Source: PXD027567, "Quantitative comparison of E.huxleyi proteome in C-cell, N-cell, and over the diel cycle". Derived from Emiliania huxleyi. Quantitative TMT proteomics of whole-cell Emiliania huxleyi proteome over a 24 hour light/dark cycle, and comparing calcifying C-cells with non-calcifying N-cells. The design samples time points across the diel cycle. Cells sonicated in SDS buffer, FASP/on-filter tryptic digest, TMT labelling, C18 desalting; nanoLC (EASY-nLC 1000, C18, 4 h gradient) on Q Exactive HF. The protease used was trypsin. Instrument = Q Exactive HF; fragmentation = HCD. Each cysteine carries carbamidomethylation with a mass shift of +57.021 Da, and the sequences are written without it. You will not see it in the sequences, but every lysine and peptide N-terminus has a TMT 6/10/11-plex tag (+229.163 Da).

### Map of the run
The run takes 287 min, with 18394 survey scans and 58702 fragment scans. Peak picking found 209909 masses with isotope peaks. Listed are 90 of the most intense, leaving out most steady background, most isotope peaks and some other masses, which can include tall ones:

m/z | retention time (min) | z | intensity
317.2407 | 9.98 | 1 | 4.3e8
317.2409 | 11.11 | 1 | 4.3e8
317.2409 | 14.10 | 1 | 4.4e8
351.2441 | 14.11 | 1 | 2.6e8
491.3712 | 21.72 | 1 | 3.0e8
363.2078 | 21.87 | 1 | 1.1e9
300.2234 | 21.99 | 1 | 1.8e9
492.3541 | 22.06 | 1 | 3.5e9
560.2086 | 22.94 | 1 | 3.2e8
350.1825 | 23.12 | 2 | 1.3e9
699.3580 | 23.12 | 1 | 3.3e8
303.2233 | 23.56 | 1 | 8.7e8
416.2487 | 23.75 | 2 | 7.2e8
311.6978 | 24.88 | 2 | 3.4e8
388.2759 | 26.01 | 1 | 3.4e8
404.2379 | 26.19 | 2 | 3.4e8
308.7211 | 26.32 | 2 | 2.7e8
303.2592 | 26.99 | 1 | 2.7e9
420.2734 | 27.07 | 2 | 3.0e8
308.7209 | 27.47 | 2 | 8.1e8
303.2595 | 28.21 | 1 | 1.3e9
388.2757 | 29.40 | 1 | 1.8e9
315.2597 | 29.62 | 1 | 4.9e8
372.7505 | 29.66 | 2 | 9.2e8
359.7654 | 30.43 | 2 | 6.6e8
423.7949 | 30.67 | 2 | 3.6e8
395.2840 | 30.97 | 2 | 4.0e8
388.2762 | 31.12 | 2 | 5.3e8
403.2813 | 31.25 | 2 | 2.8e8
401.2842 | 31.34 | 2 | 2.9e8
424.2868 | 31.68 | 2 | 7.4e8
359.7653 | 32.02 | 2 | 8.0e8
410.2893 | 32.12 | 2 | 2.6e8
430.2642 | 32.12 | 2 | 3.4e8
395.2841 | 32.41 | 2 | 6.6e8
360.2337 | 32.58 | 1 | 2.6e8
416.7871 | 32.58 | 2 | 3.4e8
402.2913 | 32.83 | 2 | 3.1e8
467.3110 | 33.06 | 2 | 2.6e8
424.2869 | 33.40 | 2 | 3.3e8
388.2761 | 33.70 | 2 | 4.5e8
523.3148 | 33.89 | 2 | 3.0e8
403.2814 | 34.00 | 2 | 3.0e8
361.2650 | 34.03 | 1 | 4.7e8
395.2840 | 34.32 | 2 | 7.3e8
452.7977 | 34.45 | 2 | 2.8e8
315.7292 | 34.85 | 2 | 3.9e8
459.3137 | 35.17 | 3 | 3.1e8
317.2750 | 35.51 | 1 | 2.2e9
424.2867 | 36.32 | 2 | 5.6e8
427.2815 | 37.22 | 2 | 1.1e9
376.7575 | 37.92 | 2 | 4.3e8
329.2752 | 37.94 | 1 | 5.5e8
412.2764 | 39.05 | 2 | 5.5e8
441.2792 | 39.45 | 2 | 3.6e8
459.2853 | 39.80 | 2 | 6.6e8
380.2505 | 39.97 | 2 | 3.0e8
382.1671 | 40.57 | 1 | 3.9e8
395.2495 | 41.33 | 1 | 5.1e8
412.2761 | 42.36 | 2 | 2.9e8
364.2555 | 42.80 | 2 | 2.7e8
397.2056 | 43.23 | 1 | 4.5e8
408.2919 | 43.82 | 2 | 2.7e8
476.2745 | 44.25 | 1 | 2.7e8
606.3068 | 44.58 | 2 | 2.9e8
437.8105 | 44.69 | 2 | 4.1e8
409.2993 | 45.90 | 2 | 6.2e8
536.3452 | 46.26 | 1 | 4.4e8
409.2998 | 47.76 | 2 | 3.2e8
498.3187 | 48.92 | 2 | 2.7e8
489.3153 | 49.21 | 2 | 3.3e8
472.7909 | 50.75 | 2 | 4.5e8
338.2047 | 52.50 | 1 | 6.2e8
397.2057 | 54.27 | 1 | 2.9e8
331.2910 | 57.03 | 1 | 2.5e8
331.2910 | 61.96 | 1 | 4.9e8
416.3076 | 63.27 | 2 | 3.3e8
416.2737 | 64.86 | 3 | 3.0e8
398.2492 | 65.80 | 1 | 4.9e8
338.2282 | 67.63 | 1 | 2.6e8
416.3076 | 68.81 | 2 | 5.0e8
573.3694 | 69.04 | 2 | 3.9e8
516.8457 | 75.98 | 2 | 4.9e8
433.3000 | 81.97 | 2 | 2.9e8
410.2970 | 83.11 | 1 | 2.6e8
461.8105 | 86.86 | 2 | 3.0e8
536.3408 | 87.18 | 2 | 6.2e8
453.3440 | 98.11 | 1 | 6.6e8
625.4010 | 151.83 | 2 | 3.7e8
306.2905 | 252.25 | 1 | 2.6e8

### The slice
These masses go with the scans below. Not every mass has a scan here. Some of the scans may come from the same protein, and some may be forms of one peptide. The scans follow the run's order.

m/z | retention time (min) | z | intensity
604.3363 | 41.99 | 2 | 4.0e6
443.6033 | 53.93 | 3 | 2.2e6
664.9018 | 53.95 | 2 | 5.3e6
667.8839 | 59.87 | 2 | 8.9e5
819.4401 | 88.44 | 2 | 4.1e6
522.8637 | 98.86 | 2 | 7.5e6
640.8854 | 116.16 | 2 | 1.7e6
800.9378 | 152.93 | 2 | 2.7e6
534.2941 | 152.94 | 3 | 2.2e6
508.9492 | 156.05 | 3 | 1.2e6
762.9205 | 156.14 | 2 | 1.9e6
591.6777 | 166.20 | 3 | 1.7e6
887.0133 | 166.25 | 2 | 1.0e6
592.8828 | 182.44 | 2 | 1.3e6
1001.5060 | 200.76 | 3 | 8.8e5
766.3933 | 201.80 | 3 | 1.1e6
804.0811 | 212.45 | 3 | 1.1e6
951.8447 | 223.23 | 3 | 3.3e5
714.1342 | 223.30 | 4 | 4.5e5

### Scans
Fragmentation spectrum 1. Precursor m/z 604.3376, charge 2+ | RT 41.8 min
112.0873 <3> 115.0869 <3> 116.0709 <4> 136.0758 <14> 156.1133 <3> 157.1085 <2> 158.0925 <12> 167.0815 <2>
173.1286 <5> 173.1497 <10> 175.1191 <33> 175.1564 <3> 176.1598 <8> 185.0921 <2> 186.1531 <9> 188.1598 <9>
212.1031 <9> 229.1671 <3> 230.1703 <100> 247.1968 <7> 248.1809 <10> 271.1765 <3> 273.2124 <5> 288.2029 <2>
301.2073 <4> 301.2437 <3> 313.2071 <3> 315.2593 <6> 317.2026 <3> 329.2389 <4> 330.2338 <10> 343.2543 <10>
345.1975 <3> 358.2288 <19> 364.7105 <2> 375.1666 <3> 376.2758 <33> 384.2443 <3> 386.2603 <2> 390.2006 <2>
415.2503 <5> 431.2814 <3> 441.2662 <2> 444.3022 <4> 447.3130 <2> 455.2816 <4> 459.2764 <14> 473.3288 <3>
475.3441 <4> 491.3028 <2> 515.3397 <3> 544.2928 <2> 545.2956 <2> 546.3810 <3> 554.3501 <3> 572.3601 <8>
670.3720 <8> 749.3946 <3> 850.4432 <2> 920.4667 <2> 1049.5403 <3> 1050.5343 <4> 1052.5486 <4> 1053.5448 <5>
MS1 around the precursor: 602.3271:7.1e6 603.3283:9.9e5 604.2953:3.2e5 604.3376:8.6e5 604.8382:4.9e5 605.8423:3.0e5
Best hit: QTPNYSLR
Match probability: 75%
From: Uncharacterized protein (EMIHUDRAFT_467805, R1FJD6), if the peptide is right
Peak assignments: 230.1703 = cleaved tag | 175.1191 = y1 | 358.2288 = b1 | 136.0758 = imm Y | 459.2764 = b2 | 158.0925 = y1-NH3 | 330.2338 = a1 | 670.3720 = b4 | 749.3946 = y6 | 112.0873 = imm R-NH3 | 375.1666 = int PNY | 271.1765 = y2-NH3 | 431.2814 = a2 | 920.4667 = b6 | 441.2662 = b2-H2O | 157.1085 = y1-H2O | 288.2029 = y2 | 850.4432 = y7

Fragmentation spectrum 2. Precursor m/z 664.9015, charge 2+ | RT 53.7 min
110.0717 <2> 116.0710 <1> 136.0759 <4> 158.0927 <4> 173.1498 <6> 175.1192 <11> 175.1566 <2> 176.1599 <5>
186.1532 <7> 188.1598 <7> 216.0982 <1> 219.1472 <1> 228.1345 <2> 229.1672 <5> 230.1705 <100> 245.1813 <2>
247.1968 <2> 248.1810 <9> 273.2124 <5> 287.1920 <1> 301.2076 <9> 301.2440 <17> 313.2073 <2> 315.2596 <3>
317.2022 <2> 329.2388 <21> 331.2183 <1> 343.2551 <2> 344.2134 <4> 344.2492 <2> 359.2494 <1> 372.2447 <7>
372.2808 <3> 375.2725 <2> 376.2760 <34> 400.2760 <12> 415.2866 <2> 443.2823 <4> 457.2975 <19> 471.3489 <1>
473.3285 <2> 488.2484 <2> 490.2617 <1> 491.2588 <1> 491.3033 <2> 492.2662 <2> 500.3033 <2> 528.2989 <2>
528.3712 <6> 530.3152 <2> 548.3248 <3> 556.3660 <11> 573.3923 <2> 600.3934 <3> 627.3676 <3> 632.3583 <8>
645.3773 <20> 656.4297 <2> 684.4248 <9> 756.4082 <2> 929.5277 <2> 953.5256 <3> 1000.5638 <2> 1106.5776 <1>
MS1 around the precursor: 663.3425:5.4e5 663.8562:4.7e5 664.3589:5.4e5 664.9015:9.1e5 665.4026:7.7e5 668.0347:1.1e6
Best hit: VAGVQPGDK
Match probability: 99%
From: Uncharacterized protein (EMIHUDRAFT_467805, R1FJD6)
Peak assignments: 230.1705 = cleaved tag | 376.2760 = y1 | 329.2388 = b1 | 645.3773 = y4 | 457.2975 = b3 | 301.2440 = a1 | 400.2760 = b2 | 556.3660 = b4 | 684.4248 = b5 | 528.3712 = a4 | 953.5256 = b8 | 627.3676 = y4-H2O | 548.3248 = y3 | 372.2808 = a2 | 756.4082 = y5-NH3 | 656.4297 = a5 | 1000.5638 = y8 | 491.3033 = y2 | 228.1345 = int VQ | 929.5277 = y7 | 530.3152 = y3-H2O | 359.2494 = y1-NH3

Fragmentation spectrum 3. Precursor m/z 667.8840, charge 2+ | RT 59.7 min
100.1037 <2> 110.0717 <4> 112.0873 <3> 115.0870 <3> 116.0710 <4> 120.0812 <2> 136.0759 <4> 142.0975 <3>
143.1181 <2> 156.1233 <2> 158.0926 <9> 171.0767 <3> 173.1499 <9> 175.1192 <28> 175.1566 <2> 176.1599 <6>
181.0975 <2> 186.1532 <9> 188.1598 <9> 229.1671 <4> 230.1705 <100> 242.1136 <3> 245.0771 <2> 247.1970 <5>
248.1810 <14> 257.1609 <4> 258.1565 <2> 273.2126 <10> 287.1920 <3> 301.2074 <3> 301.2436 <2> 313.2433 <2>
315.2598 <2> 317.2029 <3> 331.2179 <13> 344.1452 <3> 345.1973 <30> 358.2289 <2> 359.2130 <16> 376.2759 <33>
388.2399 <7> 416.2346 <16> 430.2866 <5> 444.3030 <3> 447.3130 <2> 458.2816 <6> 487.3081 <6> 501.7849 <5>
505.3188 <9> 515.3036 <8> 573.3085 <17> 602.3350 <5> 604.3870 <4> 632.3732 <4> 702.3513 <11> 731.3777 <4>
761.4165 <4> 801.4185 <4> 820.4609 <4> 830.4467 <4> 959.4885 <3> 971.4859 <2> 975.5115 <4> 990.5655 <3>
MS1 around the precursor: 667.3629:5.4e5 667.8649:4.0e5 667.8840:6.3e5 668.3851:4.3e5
Best hit: DAVSEVEK
Match probability: 99%
From: Uncharacterized protein (EMIHUDRAFT_466663, R1G1Z4)
Peak assignments: 230.1705 = cleaved tag | 376.2759 = y1 | 345.1973 = b1 | 416.2346 = b2 | 505.3188 = y2 | 515.3036 = b3 | 388.2399 = a2 | 487.3081 = a3 | 602.3350 = b4 | 830.4467 = b6 | 731.3777 = b5 | 604.3870 = y3 | 820.4609 = y5 | 317.2029 = a1 | 990.5655 = y7 | 959.4885 = b7

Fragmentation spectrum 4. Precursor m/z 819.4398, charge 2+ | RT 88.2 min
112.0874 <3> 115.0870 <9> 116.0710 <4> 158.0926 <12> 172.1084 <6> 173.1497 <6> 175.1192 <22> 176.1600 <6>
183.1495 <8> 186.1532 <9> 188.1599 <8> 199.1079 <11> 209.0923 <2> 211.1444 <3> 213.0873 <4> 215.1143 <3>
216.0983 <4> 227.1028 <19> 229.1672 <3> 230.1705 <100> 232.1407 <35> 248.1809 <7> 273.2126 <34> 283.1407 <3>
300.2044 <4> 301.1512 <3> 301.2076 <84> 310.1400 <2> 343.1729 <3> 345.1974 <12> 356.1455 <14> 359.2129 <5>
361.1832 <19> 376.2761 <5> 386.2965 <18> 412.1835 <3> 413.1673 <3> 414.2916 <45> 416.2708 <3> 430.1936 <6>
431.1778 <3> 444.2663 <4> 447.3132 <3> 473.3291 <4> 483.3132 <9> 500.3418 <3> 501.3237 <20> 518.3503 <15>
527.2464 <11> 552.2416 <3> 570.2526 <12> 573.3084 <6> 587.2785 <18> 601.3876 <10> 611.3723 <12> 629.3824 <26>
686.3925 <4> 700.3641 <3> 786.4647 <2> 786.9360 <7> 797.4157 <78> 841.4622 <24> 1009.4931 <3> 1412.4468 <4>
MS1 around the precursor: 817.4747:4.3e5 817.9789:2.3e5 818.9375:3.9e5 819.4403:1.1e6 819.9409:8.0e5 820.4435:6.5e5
Best hit: AISQPDPIPEEGR
Match probability: 99%
From: Uncharacterized protein (EMIHUDRAFT_467805, R1FJD6)
Peak assignments: 230.1705 = cleaved tag | 301.2076 = b1 | 797.4157 = y7 | 414.2916 = b2 | 232.1407 = y2 | 273.2126 = a1 | 629.3824 = b4 | 841.4622 = b6 | 175.1192 = y1 | 501.3237 = b3 | 227.1028 = int PE | 361.1832 = y3 | 386.2965 = a2 | 587.2785 = y5 | 356.1455 = int PEE | 158.0926 = y1-NH3 | 570.2526 = y5-NH3 | 611.3723 = b4-H2O | 199.1079 = int PE-CO | 601.3876 = a4 | 483.3132 = b3-H2O | 183.1495 = int PI-CO | 213.0873 = int PD | 216.0983 = int SQ | 473.3291 = a3 | 215.1143 = y2-NH3 | 1009.4931 = y9 | 413.1673 = int PEEG | 700.3641 = y6 | 211.1444 = int PI | 343.1729 = y3-H2O | 112.0874 = imm R-NH3 | 310.1400 = int PDP | 209.0923 = int PE-H2O

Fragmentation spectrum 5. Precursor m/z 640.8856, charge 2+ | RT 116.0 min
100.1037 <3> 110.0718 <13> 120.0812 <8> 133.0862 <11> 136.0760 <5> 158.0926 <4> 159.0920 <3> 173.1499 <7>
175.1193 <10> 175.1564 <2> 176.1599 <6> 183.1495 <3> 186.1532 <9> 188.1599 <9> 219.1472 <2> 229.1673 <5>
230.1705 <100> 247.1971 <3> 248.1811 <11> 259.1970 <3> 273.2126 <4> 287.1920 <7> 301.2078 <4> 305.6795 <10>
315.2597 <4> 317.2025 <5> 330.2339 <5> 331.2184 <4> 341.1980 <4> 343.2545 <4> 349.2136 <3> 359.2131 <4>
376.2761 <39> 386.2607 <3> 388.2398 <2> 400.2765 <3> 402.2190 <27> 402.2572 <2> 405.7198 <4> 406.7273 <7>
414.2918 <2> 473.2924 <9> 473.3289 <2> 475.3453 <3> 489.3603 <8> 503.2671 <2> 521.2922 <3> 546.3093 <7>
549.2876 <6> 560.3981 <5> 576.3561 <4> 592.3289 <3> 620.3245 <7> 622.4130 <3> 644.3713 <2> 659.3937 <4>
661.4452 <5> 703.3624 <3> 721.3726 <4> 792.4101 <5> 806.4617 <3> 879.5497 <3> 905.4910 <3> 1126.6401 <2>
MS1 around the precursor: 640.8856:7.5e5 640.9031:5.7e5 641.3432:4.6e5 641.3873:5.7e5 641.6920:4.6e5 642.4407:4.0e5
Best hit: GDFATALK
Match probability: 99%
From: PCI domain-containing protein (EHUX00137_LOCUS27598, A0A7S3WMK4)
Peak assignments: 230.1705 = cleaved tag | 376.2761 = y1 | 402.2190 = b2 | 489.3603 = y2 | 120.0812 = imm F | 620.3245 = b4 | 287.1920 = b1 | 549.2876 = b3 | 792.4101 = b6 | 661.4452 = y4 | 560.3981 = y3 | 721.3726 = b5 | 259.1970 = a1 | 879.5497 = y6 | 592.3289 = a4 | 905.4910 = b7 | 521.2922 = a3 | 703.3624 = b5-H2O

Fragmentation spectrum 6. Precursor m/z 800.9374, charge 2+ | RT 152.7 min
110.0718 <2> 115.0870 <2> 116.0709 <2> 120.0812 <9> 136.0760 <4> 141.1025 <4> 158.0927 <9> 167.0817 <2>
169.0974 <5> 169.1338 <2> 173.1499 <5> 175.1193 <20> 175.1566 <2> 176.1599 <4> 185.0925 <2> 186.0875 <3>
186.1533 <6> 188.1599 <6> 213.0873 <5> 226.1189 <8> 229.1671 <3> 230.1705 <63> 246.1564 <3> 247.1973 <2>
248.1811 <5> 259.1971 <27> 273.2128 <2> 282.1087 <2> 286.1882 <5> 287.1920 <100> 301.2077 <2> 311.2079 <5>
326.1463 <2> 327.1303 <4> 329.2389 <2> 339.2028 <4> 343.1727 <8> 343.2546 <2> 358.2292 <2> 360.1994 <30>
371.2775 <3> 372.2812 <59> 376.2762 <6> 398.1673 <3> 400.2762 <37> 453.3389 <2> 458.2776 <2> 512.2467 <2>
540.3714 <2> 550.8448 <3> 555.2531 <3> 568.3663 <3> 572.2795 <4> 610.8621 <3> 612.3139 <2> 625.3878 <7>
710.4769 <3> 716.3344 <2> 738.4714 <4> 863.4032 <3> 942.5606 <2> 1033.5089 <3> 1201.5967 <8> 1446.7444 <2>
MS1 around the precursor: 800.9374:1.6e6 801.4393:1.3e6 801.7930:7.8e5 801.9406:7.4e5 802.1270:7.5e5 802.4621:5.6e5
Best hit: GIPAGLFGSPDNAR
Match probability: 99%
From: Uncharacterized protein (EMIHUDRAFT_467805, R1FJD6)
Peak assignments: 287.1920 = b1 | 230.1705 = cleaved tag | 372.2812 = a2 | 400.2762 = b2 | 360.1994 = y3 | 259.1971 = a1 | 175.1193 = y1 | 158.0927 = y1-NH3 | 120.0812 = imm F | 1201.5967 = y12 | 226.1189 = int PAG | 343.1727 = y3-NH3 | 625.3878 = b5 | 169.0974 = int PA | 213.0873 = int PD | 327.1303 = int PDN | 339.2028 = int IPAG | 141.1025 = int PA-CO | 738.4714 = b6 | 572.2795 = y5 | 555.2531 = y5-NH3 | 568.3663 = b4 | 186.0875 = int NA | 246.1564 = y2 | 863.4032 = y8 | 1033.5089 = y10 | 710.4769 = a6 | 398.1673 = int PDNA | 716.3344 = y7 | 185.0925 = int SP | 540.3714 = a4 | 942.5606 = b8 | 167.0817 = int SP-H2O

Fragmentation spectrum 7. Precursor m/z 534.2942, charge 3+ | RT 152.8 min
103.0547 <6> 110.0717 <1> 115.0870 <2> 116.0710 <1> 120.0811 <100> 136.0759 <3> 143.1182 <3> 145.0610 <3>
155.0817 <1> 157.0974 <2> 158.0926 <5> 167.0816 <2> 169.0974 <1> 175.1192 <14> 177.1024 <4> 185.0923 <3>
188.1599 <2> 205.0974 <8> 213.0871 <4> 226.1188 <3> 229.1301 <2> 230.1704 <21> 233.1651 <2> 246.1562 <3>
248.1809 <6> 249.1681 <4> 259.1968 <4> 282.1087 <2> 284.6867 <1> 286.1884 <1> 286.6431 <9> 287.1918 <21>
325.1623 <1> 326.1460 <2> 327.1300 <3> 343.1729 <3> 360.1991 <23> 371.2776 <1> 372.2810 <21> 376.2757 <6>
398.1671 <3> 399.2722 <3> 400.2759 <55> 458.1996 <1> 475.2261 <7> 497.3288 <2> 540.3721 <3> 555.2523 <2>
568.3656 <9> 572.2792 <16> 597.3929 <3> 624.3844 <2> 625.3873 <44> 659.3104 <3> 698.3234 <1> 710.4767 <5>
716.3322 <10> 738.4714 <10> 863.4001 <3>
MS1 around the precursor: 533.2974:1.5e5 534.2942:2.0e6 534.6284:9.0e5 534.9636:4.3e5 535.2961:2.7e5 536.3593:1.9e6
Same neutral mass as scan 6, at another charge and at about the same time. The peaks in common include that scan's b5, b6, y1, y2, y3, y5, y7 and y8.
Best hit: GIPAGLFGSPDNAR
Match probability: 99%
From: Uncharacterized protein (EMIHUDRAFT_467805, R1FJD6)
Peak assignments: 120.0811 = imm F | 400.2759 = b2 | 625.3873 = b5 | 360.1991 = y3 | 230.1704 = cleaved tag | 372.2810 = a2 | 287.1918 = b1 | 572.2792 = y5 | 175.1192 = y1 | 716.3322 = y7 | 738.4714 = b6 | 286.6431 = y5++ | 568.3656 = b4 | 205.0974 = int FG | 475.2261 = y4 | 710.4767 = a6 | 158.0926 = y1-NH3 | 177.1024 = int FG-CO | 259.1968 = a1 | 213.0871 = int PD | 863.4001 = y8 | 540.3721 = a4 | 327.1300 = int PDN | 343.1729 = y3-NH3 | 659.3104 = y6 | 185.0923 = int SP | 398.1671 = int PDNA | 226.1188 = int PAG | 246.1562 = y2 | 597.3929 = a5 | 145.0610 = int GS | 497.3288 = b3 | 555.2523 = y5-NH3 | 167.0816 = int SP-H2O | 229.1301 = y2-NH3 | 157.0974 = int SP-CO | 698.3234 = y7-H2O | 169.0974 = int PA | 458.1996 = y4-NH3

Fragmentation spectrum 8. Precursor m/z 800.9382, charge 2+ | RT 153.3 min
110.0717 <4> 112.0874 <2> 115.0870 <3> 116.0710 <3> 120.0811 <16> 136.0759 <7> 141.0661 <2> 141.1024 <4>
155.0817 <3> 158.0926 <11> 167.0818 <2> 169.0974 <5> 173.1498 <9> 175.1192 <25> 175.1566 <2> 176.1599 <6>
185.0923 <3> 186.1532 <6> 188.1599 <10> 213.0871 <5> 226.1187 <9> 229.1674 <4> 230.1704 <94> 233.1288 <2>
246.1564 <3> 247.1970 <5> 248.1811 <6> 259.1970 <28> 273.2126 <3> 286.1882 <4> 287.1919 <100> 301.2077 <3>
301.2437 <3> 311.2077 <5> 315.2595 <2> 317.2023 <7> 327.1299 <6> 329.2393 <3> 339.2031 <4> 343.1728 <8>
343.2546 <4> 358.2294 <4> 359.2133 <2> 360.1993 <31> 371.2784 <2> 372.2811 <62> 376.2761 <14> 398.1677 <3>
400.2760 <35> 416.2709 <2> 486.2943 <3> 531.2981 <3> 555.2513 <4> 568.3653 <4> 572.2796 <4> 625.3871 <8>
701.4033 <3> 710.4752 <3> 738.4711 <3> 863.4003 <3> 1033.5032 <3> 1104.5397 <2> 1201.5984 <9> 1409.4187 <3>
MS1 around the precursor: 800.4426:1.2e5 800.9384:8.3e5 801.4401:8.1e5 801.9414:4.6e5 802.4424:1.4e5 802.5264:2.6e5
The same neutral mass as scan 7, at another charge and at about the same time. The peaks in common include that scan's b4, b5, b6, y1, y2, y3, y5 and y8.
Best hit: GIPAGLFGSPDNAR
Match probability: 99%
From: Uncharacterized protein (EMIHUDRAFT_467805, R1FJD6)
Peak assignments: 287.1919 = b1 | 230.1704 = cleaved tag | 372.2811 = a2 | 400.2760 = b2 | 360.1993 = y3 | 259.1970 = a1 | 175.1192 = y1 | 120.0811 = imm F | 158.0926 = y1-NH3 | 1201.5984 = y12 | 226.1187 = int PAG | 625.3871 = b5 | 343.1728 = y3-NH3 | 327.1299 = int PDN | 213.0871 = int PD | 169.0974 = int PA | 568.3653 = b4 | 572.2796 = y5 | 141.1024 = int PA-CO | 339.2031 = int IPAG | 555.2513 = y5-NH3 | 710.4752 = a6 | 863.4003 = y8 | 1033.5032 = y10 | 246.1564 = y2 | 738.4711 = b6 | 185.0923 = int SP | 398.1677 = int PDNA | 167.0818 = int SP-H2O | 1104.5397 = y11 | 112.0874 = imm R-NH3

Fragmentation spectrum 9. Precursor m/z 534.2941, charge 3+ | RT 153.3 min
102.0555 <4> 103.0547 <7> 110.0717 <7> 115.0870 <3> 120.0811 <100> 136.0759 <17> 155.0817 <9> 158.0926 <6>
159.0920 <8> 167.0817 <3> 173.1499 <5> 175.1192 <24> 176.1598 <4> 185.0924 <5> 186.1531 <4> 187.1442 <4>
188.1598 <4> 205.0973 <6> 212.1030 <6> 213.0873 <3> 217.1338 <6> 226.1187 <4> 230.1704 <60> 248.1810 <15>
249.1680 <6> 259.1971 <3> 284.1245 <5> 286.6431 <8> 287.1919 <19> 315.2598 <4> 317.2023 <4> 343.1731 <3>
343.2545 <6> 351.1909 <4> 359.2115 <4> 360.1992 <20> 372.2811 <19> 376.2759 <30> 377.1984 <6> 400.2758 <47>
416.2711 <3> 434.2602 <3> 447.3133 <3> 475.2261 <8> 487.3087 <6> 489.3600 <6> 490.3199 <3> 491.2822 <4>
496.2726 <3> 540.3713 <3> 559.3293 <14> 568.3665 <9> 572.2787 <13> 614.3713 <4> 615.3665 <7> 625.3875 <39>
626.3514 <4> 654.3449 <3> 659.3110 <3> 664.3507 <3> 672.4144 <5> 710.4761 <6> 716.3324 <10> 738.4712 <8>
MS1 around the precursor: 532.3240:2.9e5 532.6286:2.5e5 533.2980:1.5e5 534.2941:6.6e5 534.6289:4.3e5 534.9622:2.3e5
Same neutral mass as scan 6, at another charge. Recurring here: scan 6's b2, b4, b5, b6, y1, y3, y5 and y7.
Best hit: GIPAGLFGSPDNAR
Match probability: 99%
From: Uncharacterized protein (EMIHUDRAFT_467805, R1FJD6)
Peak assignments: 120.0811 = imm F | 230.1704 = cleaved tag | 400.2758 = b2 | 625.3875 = b5 | 175.1192 = y1 | 360.1992 = y3 | 287.1919 = b1 | 372.2811 = a2 | 572.2787 = y5 | 716.3324 = y7 | 568.3665 = b4 | 738.4712 = b6 | 475.2261 = y4 | 286.6431 = y5++ | 158.0926 = y1-NH3 | 205.0973 = int FG | 710.4761 = a6 | 185.0924 = int SP | 226.1187 = int PAG | 167.0817 = int SP-H2O | 343.1731 = y3-NH3 | 659.3110 = y6 | 540.3713 = a4 | 259.1971 = a1 | 213.0873 = int PD

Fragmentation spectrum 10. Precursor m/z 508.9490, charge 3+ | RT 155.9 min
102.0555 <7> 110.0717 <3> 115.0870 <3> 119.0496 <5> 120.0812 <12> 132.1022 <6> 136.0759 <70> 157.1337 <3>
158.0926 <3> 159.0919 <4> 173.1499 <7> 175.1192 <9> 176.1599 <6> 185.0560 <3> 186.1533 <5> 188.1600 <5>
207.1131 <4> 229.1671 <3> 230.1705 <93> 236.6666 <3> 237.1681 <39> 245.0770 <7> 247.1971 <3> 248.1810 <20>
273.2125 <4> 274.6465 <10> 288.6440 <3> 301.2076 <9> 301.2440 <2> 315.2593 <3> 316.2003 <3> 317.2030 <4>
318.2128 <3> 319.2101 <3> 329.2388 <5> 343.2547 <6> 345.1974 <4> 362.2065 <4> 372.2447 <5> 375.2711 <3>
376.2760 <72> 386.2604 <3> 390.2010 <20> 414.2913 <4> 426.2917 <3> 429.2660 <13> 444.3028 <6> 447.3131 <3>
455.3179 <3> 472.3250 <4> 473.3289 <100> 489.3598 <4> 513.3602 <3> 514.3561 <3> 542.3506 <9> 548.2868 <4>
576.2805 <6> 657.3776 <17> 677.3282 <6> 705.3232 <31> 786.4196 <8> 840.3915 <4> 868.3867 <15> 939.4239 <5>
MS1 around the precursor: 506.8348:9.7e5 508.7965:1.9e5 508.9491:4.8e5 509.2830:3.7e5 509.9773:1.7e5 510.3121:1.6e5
Best hit: CWEYALPK
Match probability: 99%
From: Uncharacterized protein (EMIHUDRAFT_467805, R1FJD6)
Peak assignments: 473.3289 = y2 | 230.1705 = cleaved tag | 376.2760 = y1 | 136.0759 = imm Y | 237.1681 = y2++ | 705.3232 = b3 | 390.2010 = b1 | 868.3867 = b4 | 102.0555 = imm E | 677.3282 = a3 | 576.2805 = b2 | 939.4239 = b5 | 362.2065 = a1 | 840.3915 = a4 | 159.0919 = imm W | 548.2868 = a2 | 455.3179 = y2-H2O

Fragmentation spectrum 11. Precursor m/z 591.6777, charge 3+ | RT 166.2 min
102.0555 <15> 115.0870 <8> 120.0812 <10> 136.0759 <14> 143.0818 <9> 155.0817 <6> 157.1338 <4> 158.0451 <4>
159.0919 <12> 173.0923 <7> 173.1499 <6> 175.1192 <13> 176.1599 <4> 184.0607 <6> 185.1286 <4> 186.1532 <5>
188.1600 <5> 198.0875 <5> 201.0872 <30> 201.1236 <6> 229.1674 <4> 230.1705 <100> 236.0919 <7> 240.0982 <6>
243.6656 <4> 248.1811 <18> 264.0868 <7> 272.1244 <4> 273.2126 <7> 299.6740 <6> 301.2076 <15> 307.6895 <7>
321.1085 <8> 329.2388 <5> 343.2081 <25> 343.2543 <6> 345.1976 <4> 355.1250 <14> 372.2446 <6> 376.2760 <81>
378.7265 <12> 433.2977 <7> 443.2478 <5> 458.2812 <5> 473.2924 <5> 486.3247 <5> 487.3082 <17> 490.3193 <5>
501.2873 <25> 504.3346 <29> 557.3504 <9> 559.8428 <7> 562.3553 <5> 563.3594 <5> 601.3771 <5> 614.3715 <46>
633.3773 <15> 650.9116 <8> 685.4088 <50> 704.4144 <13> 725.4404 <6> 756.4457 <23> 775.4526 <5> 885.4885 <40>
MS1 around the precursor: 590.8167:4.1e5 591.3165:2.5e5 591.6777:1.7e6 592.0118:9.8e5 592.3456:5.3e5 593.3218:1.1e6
Best hit: AAELAAELAAEQK
Match probability: 99%
From: Uncharacterized protein (EHUX00137_LOCUS44650, A0A7S3TWV1)
Peak assignments: 230.1705 = cleaved tag | 376.2760 = y1 | 685.4088 = b5 | 614.3715 = b4 | 885.4885 = b7 | 201.0872 = int AE | 504.3346 = y2 | 501.2873 = b3 | 756.4457 = b6 | 487.3082 = y2-NH3 | 633.3773 = y3 | 301.2076 = b1 | 102.0555 = imm E | 704.4144 = y4 | 143.0818 = int AA | 115.0870 = int AA-CO | 173.0923 = int AE-CO | 273.2126 = a1 | 372.2446 = b2 | 486.3247 = y2-H2O | 473.2924 = a3 | 775.4526 = y5 | 185.1286 = int LA | 157.1338 = int LA-CO | 272.1244 = int AAE

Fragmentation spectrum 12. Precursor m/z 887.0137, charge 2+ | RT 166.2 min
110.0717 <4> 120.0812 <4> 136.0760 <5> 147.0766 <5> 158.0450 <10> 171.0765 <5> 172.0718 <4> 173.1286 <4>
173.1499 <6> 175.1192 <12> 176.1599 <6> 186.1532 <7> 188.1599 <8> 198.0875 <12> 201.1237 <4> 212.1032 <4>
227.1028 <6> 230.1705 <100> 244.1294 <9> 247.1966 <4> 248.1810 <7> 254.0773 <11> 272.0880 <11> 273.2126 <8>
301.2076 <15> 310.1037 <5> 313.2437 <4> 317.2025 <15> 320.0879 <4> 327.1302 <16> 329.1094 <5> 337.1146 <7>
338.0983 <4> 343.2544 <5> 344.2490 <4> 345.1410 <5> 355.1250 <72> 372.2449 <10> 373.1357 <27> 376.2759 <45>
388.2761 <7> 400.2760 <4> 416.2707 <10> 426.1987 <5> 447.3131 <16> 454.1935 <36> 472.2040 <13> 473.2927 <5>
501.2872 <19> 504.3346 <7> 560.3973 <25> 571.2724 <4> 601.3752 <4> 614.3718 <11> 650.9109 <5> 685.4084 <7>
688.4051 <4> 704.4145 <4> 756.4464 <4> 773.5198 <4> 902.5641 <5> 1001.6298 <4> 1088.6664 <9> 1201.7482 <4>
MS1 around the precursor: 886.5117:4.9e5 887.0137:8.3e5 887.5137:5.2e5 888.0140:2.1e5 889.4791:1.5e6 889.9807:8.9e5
Same neutral mass as scan 11, at another charge and at about the same time. The peaks in common include that scan's b2, b3, b4, b5, b6, y1, y2 and y4.
Best hit: AAELAAELAAEQK
Match probability: 99%
From: Uncharacterized protein (EHUX00137_LOCUS44650, A0A7S3TWV1)
Peak assignments: 230.1705 = cleaved tag | 376.2759 = y1 | 501.2872 = b3 | 301.2076 = b1 | 614.3718 = b4 | 372.2449 = b2 | 273.2126 = a1 | 685.4084 = b5 | 504.3346 = y2 | 473.2927 = a3 | 756.4464 = b6 | 704.4145 = y4 | 344.2490 = a2

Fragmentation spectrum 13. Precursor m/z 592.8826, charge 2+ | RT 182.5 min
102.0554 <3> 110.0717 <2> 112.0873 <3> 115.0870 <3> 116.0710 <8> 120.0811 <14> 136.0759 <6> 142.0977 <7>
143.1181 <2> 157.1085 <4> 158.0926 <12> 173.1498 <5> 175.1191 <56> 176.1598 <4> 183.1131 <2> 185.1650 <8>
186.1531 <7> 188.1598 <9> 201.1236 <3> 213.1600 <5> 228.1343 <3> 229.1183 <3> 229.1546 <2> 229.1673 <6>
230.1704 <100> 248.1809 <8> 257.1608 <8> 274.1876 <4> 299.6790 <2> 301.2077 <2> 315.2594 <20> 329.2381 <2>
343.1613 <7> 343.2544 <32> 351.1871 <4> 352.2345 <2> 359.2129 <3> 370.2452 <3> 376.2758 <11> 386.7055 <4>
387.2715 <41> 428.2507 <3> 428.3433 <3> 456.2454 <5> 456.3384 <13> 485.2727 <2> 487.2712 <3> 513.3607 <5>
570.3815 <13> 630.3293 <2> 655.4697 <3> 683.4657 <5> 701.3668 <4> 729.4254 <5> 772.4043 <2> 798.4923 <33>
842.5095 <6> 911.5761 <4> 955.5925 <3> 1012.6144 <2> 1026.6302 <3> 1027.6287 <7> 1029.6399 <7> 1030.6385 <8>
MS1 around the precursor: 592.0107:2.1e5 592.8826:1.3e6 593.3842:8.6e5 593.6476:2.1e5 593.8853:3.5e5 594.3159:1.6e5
Best hit: LLGGLDIVR
Match probability: 99%
From: Thioredoxin domain-containing protein (EHUX00137_LOCUS46032, A0A7S3TYG9)
Peak assignments: 230.1704 = cleaved tag | 175.1191 = y1 | 387.2715 = y3 | 798.4923 = b6 | 343.2544 = b1 | 315.2594 = a1 | 570.3815 = b4 | 456.3384 = b2 | 158.0926 = y1-NH3 | 257.1608 = y2-NH3 | 185.1650 = int IV-CO | 343.1613 = int GGLD | 842.5095 = y8 | 513.3607 = b3 | 213.1600 = int IV | 729.4254 = y7 | 683.4657 = b5 | 911.5761 = b7 | 274.1876 = y2 | 157.1085 = y1-H2O | 229.1183 = int LD | 112.0873 = imm R-NH3 | 428.3433 = a2 | 201.1236 = int LD-CO | 655.4697 = a5 | 228.1343 = int LGG | 370.2452 = y3-NH3 | 485.2727 = y4-NH3 | 299.6790 = y5-NH3++

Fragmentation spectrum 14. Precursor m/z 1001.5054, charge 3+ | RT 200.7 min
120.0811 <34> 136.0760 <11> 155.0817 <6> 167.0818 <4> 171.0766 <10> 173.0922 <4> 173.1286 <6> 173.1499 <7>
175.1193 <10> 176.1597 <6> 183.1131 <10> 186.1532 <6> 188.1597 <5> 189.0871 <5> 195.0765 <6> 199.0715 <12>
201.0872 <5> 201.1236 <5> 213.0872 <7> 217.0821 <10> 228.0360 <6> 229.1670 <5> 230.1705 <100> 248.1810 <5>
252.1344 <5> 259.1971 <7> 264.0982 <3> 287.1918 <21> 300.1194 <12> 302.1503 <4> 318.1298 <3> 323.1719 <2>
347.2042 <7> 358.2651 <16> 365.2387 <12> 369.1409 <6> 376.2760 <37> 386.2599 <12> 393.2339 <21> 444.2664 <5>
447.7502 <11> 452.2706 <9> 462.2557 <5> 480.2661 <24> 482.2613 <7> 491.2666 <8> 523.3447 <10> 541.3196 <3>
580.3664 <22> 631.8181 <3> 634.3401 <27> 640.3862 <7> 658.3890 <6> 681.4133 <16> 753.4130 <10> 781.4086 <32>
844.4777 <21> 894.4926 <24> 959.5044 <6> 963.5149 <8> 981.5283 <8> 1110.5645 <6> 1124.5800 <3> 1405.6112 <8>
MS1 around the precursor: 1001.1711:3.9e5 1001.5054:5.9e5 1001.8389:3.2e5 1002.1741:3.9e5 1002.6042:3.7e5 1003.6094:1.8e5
Best hit: YSPGFLSETSLAEADM(+15.99)VDYTGFK
Match probability: 90%
From: Uncharacterized protein (EMIHUDRAFT_467805, R1FJD6)
Peak assignments: 230.1705 = cleaved tag | 376.2760 = y1 | 120.0811 = imm F | 781.4086 = b5 | 634.3401 = b4 | 894.4926 = b6 | 480.2661 = b2 | 580.3664 = y3 | 393.2339 = b1 | 844.4777 = y5 | 681.4133 = y4 | 358.2651 = y1-H2O | 199.0715 = int SE-H2O | 300.1194 = int SET-H2O | 365.2387 = a1 | 136.0760 = imm Y | 217.0821 = int SE | 753.4130 = a5 | 183.1131 = int LS-H2O | 171.0766 = int TS-H2O | 523.3447 = y2 | 452.2706 = a2 | 981.5283 = b7 | 963.5149 = b7-H2O | 155.0817 = int PG | 1110.5645 = b8 | 173.1286 = int LS-CO | 959.5044 = y6 | 201.1236 = int LS | 201.0872 = int AE | 462.2557 = b2-H2O | 189.0871 = int TS | 173.0922 = int AE-CO | 302.1503 = int PGF | 318.1298 = int SET

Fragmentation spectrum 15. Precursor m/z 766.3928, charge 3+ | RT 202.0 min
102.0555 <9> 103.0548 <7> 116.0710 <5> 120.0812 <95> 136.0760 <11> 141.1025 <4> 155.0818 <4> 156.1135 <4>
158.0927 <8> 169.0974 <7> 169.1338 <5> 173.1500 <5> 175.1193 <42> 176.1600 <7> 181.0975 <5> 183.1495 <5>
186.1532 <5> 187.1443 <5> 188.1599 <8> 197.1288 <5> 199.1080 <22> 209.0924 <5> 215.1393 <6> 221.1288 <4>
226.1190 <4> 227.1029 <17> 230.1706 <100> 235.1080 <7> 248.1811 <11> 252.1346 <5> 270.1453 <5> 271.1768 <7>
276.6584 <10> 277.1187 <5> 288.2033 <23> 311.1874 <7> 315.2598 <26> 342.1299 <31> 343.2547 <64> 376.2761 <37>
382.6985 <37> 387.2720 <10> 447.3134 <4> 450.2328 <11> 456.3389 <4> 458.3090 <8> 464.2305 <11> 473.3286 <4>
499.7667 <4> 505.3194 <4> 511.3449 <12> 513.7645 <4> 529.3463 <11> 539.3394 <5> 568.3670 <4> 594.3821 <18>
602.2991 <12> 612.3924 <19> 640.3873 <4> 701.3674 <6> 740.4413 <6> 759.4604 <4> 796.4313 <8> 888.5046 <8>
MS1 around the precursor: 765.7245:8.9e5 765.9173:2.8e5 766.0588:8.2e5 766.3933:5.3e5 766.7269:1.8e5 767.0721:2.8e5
Best hit: LPATFEPEDFDQM(+15.99)AAVLR at M+2
Match probability: 98%
From: Uncharacterized protein (EMIHUDRAFT_467805, R1FJD6)
Peak assignments: 230.1706 = cleaved tag | 120.0812 = imm F | 343.2547 = b1 | 175.1193 = y1 | 342.1299 = int PED | 315.2598 = a1 | 288.2033 = y2 | 199.1080 = int EP-CO | 612.3924 = b4 | 594.3821 = b4-H2O | 227.1029 = int EP | 511.3449 = b3 | 529.3463 = y5 | 387.2720 = y3 | 102.0555 = imm E | 458.3090 = y4 | 158.0927 = y1-NH3 | 888.5046 = b6 | 271.1768 = y2-NH3 | 169.0974 = int PA | 740.4413 = y7-CH4SO | 270.1453 = int PAT | 277.1187 = int FE | 209.0924 = int EP-H2O | 252.1346 = int PAT-H2O | 759.4604 = b5 | 141.1025 = int PA-CO

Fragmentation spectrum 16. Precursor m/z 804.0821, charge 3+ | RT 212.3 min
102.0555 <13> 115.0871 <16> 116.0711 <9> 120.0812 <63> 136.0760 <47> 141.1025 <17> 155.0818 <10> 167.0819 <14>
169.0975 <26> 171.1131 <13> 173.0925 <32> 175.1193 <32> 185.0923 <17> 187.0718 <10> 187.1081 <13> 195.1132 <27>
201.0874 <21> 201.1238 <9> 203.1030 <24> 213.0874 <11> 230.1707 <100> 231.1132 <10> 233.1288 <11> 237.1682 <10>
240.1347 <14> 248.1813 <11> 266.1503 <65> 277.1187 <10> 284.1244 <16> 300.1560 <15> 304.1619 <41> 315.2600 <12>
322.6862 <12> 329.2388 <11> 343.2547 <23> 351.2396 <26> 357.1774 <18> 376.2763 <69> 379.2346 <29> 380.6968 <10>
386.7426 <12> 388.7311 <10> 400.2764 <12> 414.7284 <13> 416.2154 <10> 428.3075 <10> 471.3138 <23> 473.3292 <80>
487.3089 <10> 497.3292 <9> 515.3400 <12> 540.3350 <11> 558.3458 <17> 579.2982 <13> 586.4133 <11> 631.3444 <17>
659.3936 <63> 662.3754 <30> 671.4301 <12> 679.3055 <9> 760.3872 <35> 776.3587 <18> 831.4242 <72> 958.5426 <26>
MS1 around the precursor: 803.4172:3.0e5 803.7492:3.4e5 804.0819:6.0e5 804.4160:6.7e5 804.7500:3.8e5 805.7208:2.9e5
Best hit: ITSQIADVAEFDIPPYDER at M+2
Match probability: 80%
From: Uncharacterized protein (EMIHUDRAFT_467805, R1FJD6), if the peptide is right
Peak assignments: 230.1707 = cleaved tag | 120.0812 = imm F | 659.3936 = b4 | 136.0760 = imm Y | 304.1619 = y2 | 175.1193 = y1 | 958.5426 = b7 | 343.2547 = b1 | 776.3587 = y6 | 357.1774 = int ADVA | 300.1560 = int IAD | 102.0555 = imm E | 315.2600 = a1 | 679.3055 = y5

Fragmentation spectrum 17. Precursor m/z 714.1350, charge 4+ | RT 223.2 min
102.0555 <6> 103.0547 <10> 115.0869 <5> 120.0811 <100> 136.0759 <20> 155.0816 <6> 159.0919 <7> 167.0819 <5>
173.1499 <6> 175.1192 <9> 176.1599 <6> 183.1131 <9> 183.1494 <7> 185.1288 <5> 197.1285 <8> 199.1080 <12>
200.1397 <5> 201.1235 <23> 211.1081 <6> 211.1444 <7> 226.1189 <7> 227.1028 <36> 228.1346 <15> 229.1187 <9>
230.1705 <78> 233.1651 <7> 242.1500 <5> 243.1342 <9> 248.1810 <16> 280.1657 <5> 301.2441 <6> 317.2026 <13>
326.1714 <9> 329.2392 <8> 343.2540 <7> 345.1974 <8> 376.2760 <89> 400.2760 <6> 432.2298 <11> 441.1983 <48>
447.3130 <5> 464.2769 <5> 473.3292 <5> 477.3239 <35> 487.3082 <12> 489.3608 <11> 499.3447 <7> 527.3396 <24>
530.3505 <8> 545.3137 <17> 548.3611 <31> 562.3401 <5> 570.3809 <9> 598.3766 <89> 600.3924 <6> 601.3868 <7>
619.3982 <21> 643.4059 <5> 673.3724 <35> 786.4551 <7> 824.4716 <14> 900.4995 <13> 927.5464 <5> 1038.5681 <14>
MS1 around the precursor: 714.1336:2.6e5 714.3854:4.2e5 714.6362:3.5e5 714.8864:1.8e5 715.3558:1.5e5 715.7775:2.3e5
Best hit: DSLQINLQM(+15.99)SDEQVGAFLAATK
Match probability: 90%
From: Uncharacterized protein (EMIHUDRAFT_467805, R1FJD6)
Peak assignments: 120.0811 = imm F | 376.2760 = y1 | 230.1705 = cleaved tag | 477.3239 = y2 | 673.3724 = b4 | 548.3611 = y3 | 619.3982 = y4 | 545.3137 = b3 | 228.1346 = int VGA | 900.4995 = b6 | 317.2026 = a1 | 432.2298 = b2 | 530.3505 = y3-H2O | 345.1974 = b1 | 786.4551 = b5 | 601.3868 = y4-H2O | 102.0555 = imm E

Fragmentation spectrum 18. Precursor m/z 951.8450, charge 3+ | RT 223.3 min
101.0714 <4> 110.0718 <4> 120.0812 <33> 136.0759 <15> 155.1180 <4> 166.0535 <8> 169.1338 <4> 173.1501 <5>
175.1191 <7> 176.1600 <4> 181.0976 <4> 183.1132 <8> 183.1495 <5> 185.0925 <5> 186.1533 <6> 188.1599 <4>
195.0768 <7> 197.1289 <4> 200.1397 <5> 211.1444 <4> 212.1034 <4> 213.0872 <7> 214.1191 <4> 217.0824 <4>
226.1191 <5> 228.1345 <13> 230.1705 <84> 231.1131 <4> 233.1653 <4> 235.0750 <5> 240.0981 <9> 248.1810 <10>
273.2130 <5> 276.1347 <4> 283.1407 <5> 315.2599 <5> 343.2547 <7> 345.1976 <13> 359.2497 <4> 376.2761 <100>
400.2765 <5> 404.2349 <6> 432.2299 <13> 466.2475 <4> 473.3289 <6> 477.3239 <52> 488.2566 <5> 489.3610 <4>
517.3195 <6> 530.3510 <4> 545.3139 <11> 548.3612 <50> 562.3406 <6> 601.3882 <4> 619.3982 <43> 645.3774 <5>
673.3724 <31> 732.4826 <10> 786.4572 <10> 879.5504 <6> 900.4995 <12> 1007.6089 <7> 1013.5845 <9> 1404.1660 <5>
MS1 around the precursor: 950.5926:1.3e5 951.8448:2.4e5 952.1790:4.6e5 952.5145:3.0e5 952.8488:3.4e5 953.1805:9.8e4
Same neutral mass as scan 17, in a different charge state and at about the same time. The peaks in common include scan 17's b3, b4, b5, b6, y1, y2, y3 and y4.
Best hit: DSLQINLQM(+15.99)SDEQVGAFLAATK
Match probability: 99%
From: Uncharacterized protein (EMIHUDRAFT_467805, R1FJD6)
Peak assignments: 376.2761 = y1 | 230.1705 = cleaved tag | 477.3239 = y2 | 548.3612 = y3 | 619.3982 = y4 | 120.0812 = imm F | 673.3724 = b4 | 345.1976 = b1 | 432.2299 = b2 | 228.1345 = int IN | 900.4995 = b6 | 545.3139 = b3 | 732.4826 = y5 | 786.4572 = b5 | 1013.5845 = b7 | 1007.6089 = y8 | 404.2349 = a2 | 517.3195 = a3 | 879.5504 = y6 | 200.1397 = int IN-CO | 235.0750 = int M(+15.99)S | 645.3774 = a4 | 601.3882 = y4-H2O | 530.3510 = y3-H2O | 101.0714 = imm Q | 276.1347 = int GAF | 359.2497 = y1-NH3

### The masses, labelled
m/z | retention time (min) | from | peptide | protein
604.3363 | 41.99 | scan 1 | QTPNYSLR (uncertain) | Uncharacterized protein (R1FJD6), if the peptide is right
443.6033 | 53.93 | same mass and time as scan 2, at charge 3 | VAGVQPGDK | Uncharacterized protein (R1FJD6)
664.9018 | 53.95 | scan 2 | VAGVQPGDK | Uncharacterized protein (R1FJD6)
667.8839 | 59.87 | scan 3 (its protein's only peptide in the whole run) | DAVSEVEK | Uncharacterized protein (R1G1Z4) (rests on one peptide)
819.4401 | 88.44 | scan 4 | AISQPDPIPEEGR | Uncharacterized protein (R1FJD6)
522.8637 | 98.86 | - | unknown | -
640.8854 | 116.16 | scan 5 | GDFATALK | PCI domain-containing protein (A0A7S3WMK4)
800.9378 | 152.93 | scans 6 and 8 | GIPAGLFGSPDNAR | Uncharacterized protein (R1FJD6)
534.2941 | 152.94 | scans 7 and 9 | GIPAGLFGSPDNAR | Uncharacterized protein (R1FJD6)
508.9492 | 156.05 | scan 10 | CWEYALPK | Uncharacterized protein (R1FJD6)
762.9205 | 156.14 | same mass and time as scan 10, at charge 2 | CWEYALPK | Uncharacterized protein (R1FJD6)
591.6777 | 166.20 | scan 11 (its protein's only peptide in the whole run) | AAELAAELAAEQK | Uncharacterized protein (A0A7S3TWV1) (rests on one peptide)
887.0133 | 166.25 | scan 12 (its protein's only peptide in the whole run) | AAELAAELAAEQK | Uncharacterized protein (A0A7S3TWV1) (rests on one peptide)
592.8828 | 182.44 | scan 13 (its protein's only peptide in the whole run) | LLGGLDIVR | Thioredoxin domain-containing protein (A0A7S3TYG9) (rests on one peptide)
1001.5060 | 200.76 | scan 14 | YSPGFLSETSLAEADM(+15.99)VDYTGFK | Uncharacterized protein (R1FJD6)
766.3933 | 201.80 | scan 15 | LPATFEPEDFDQM(+15.99)AAVLR at M+2 | Uncharacterized protein (R1FJD6)
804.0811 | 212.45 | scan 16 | ITSQIADVAEFDIPPYDER at M+2 (uncertain) | Uncharacterized protein (R1FJD6), if the peptide is right
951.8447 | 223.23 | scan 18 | DSLQINLQM(+15.99)SDEQVGAFLAATK | Uncharacterized protein (R1FJD6)
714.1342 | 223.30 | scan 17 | DSLQINLQM(+15.99)SDEQVGAFLAATK | Uncharacterized protein (R1FJD6)

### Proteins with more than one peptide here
- Scans 2, 4, 6, 7, 8, 9, 10, 14, 15, 17 and 18: 7 peptides of Uncharacterized protein (EMIHUDRAFT_467805, R1FJD6). These scans cover residues 76-88, 103-125, 143-151, 222-243, 246-259, 263-270 and 288-305 of its 314 residues. Scans 1 and 16 may belong here too.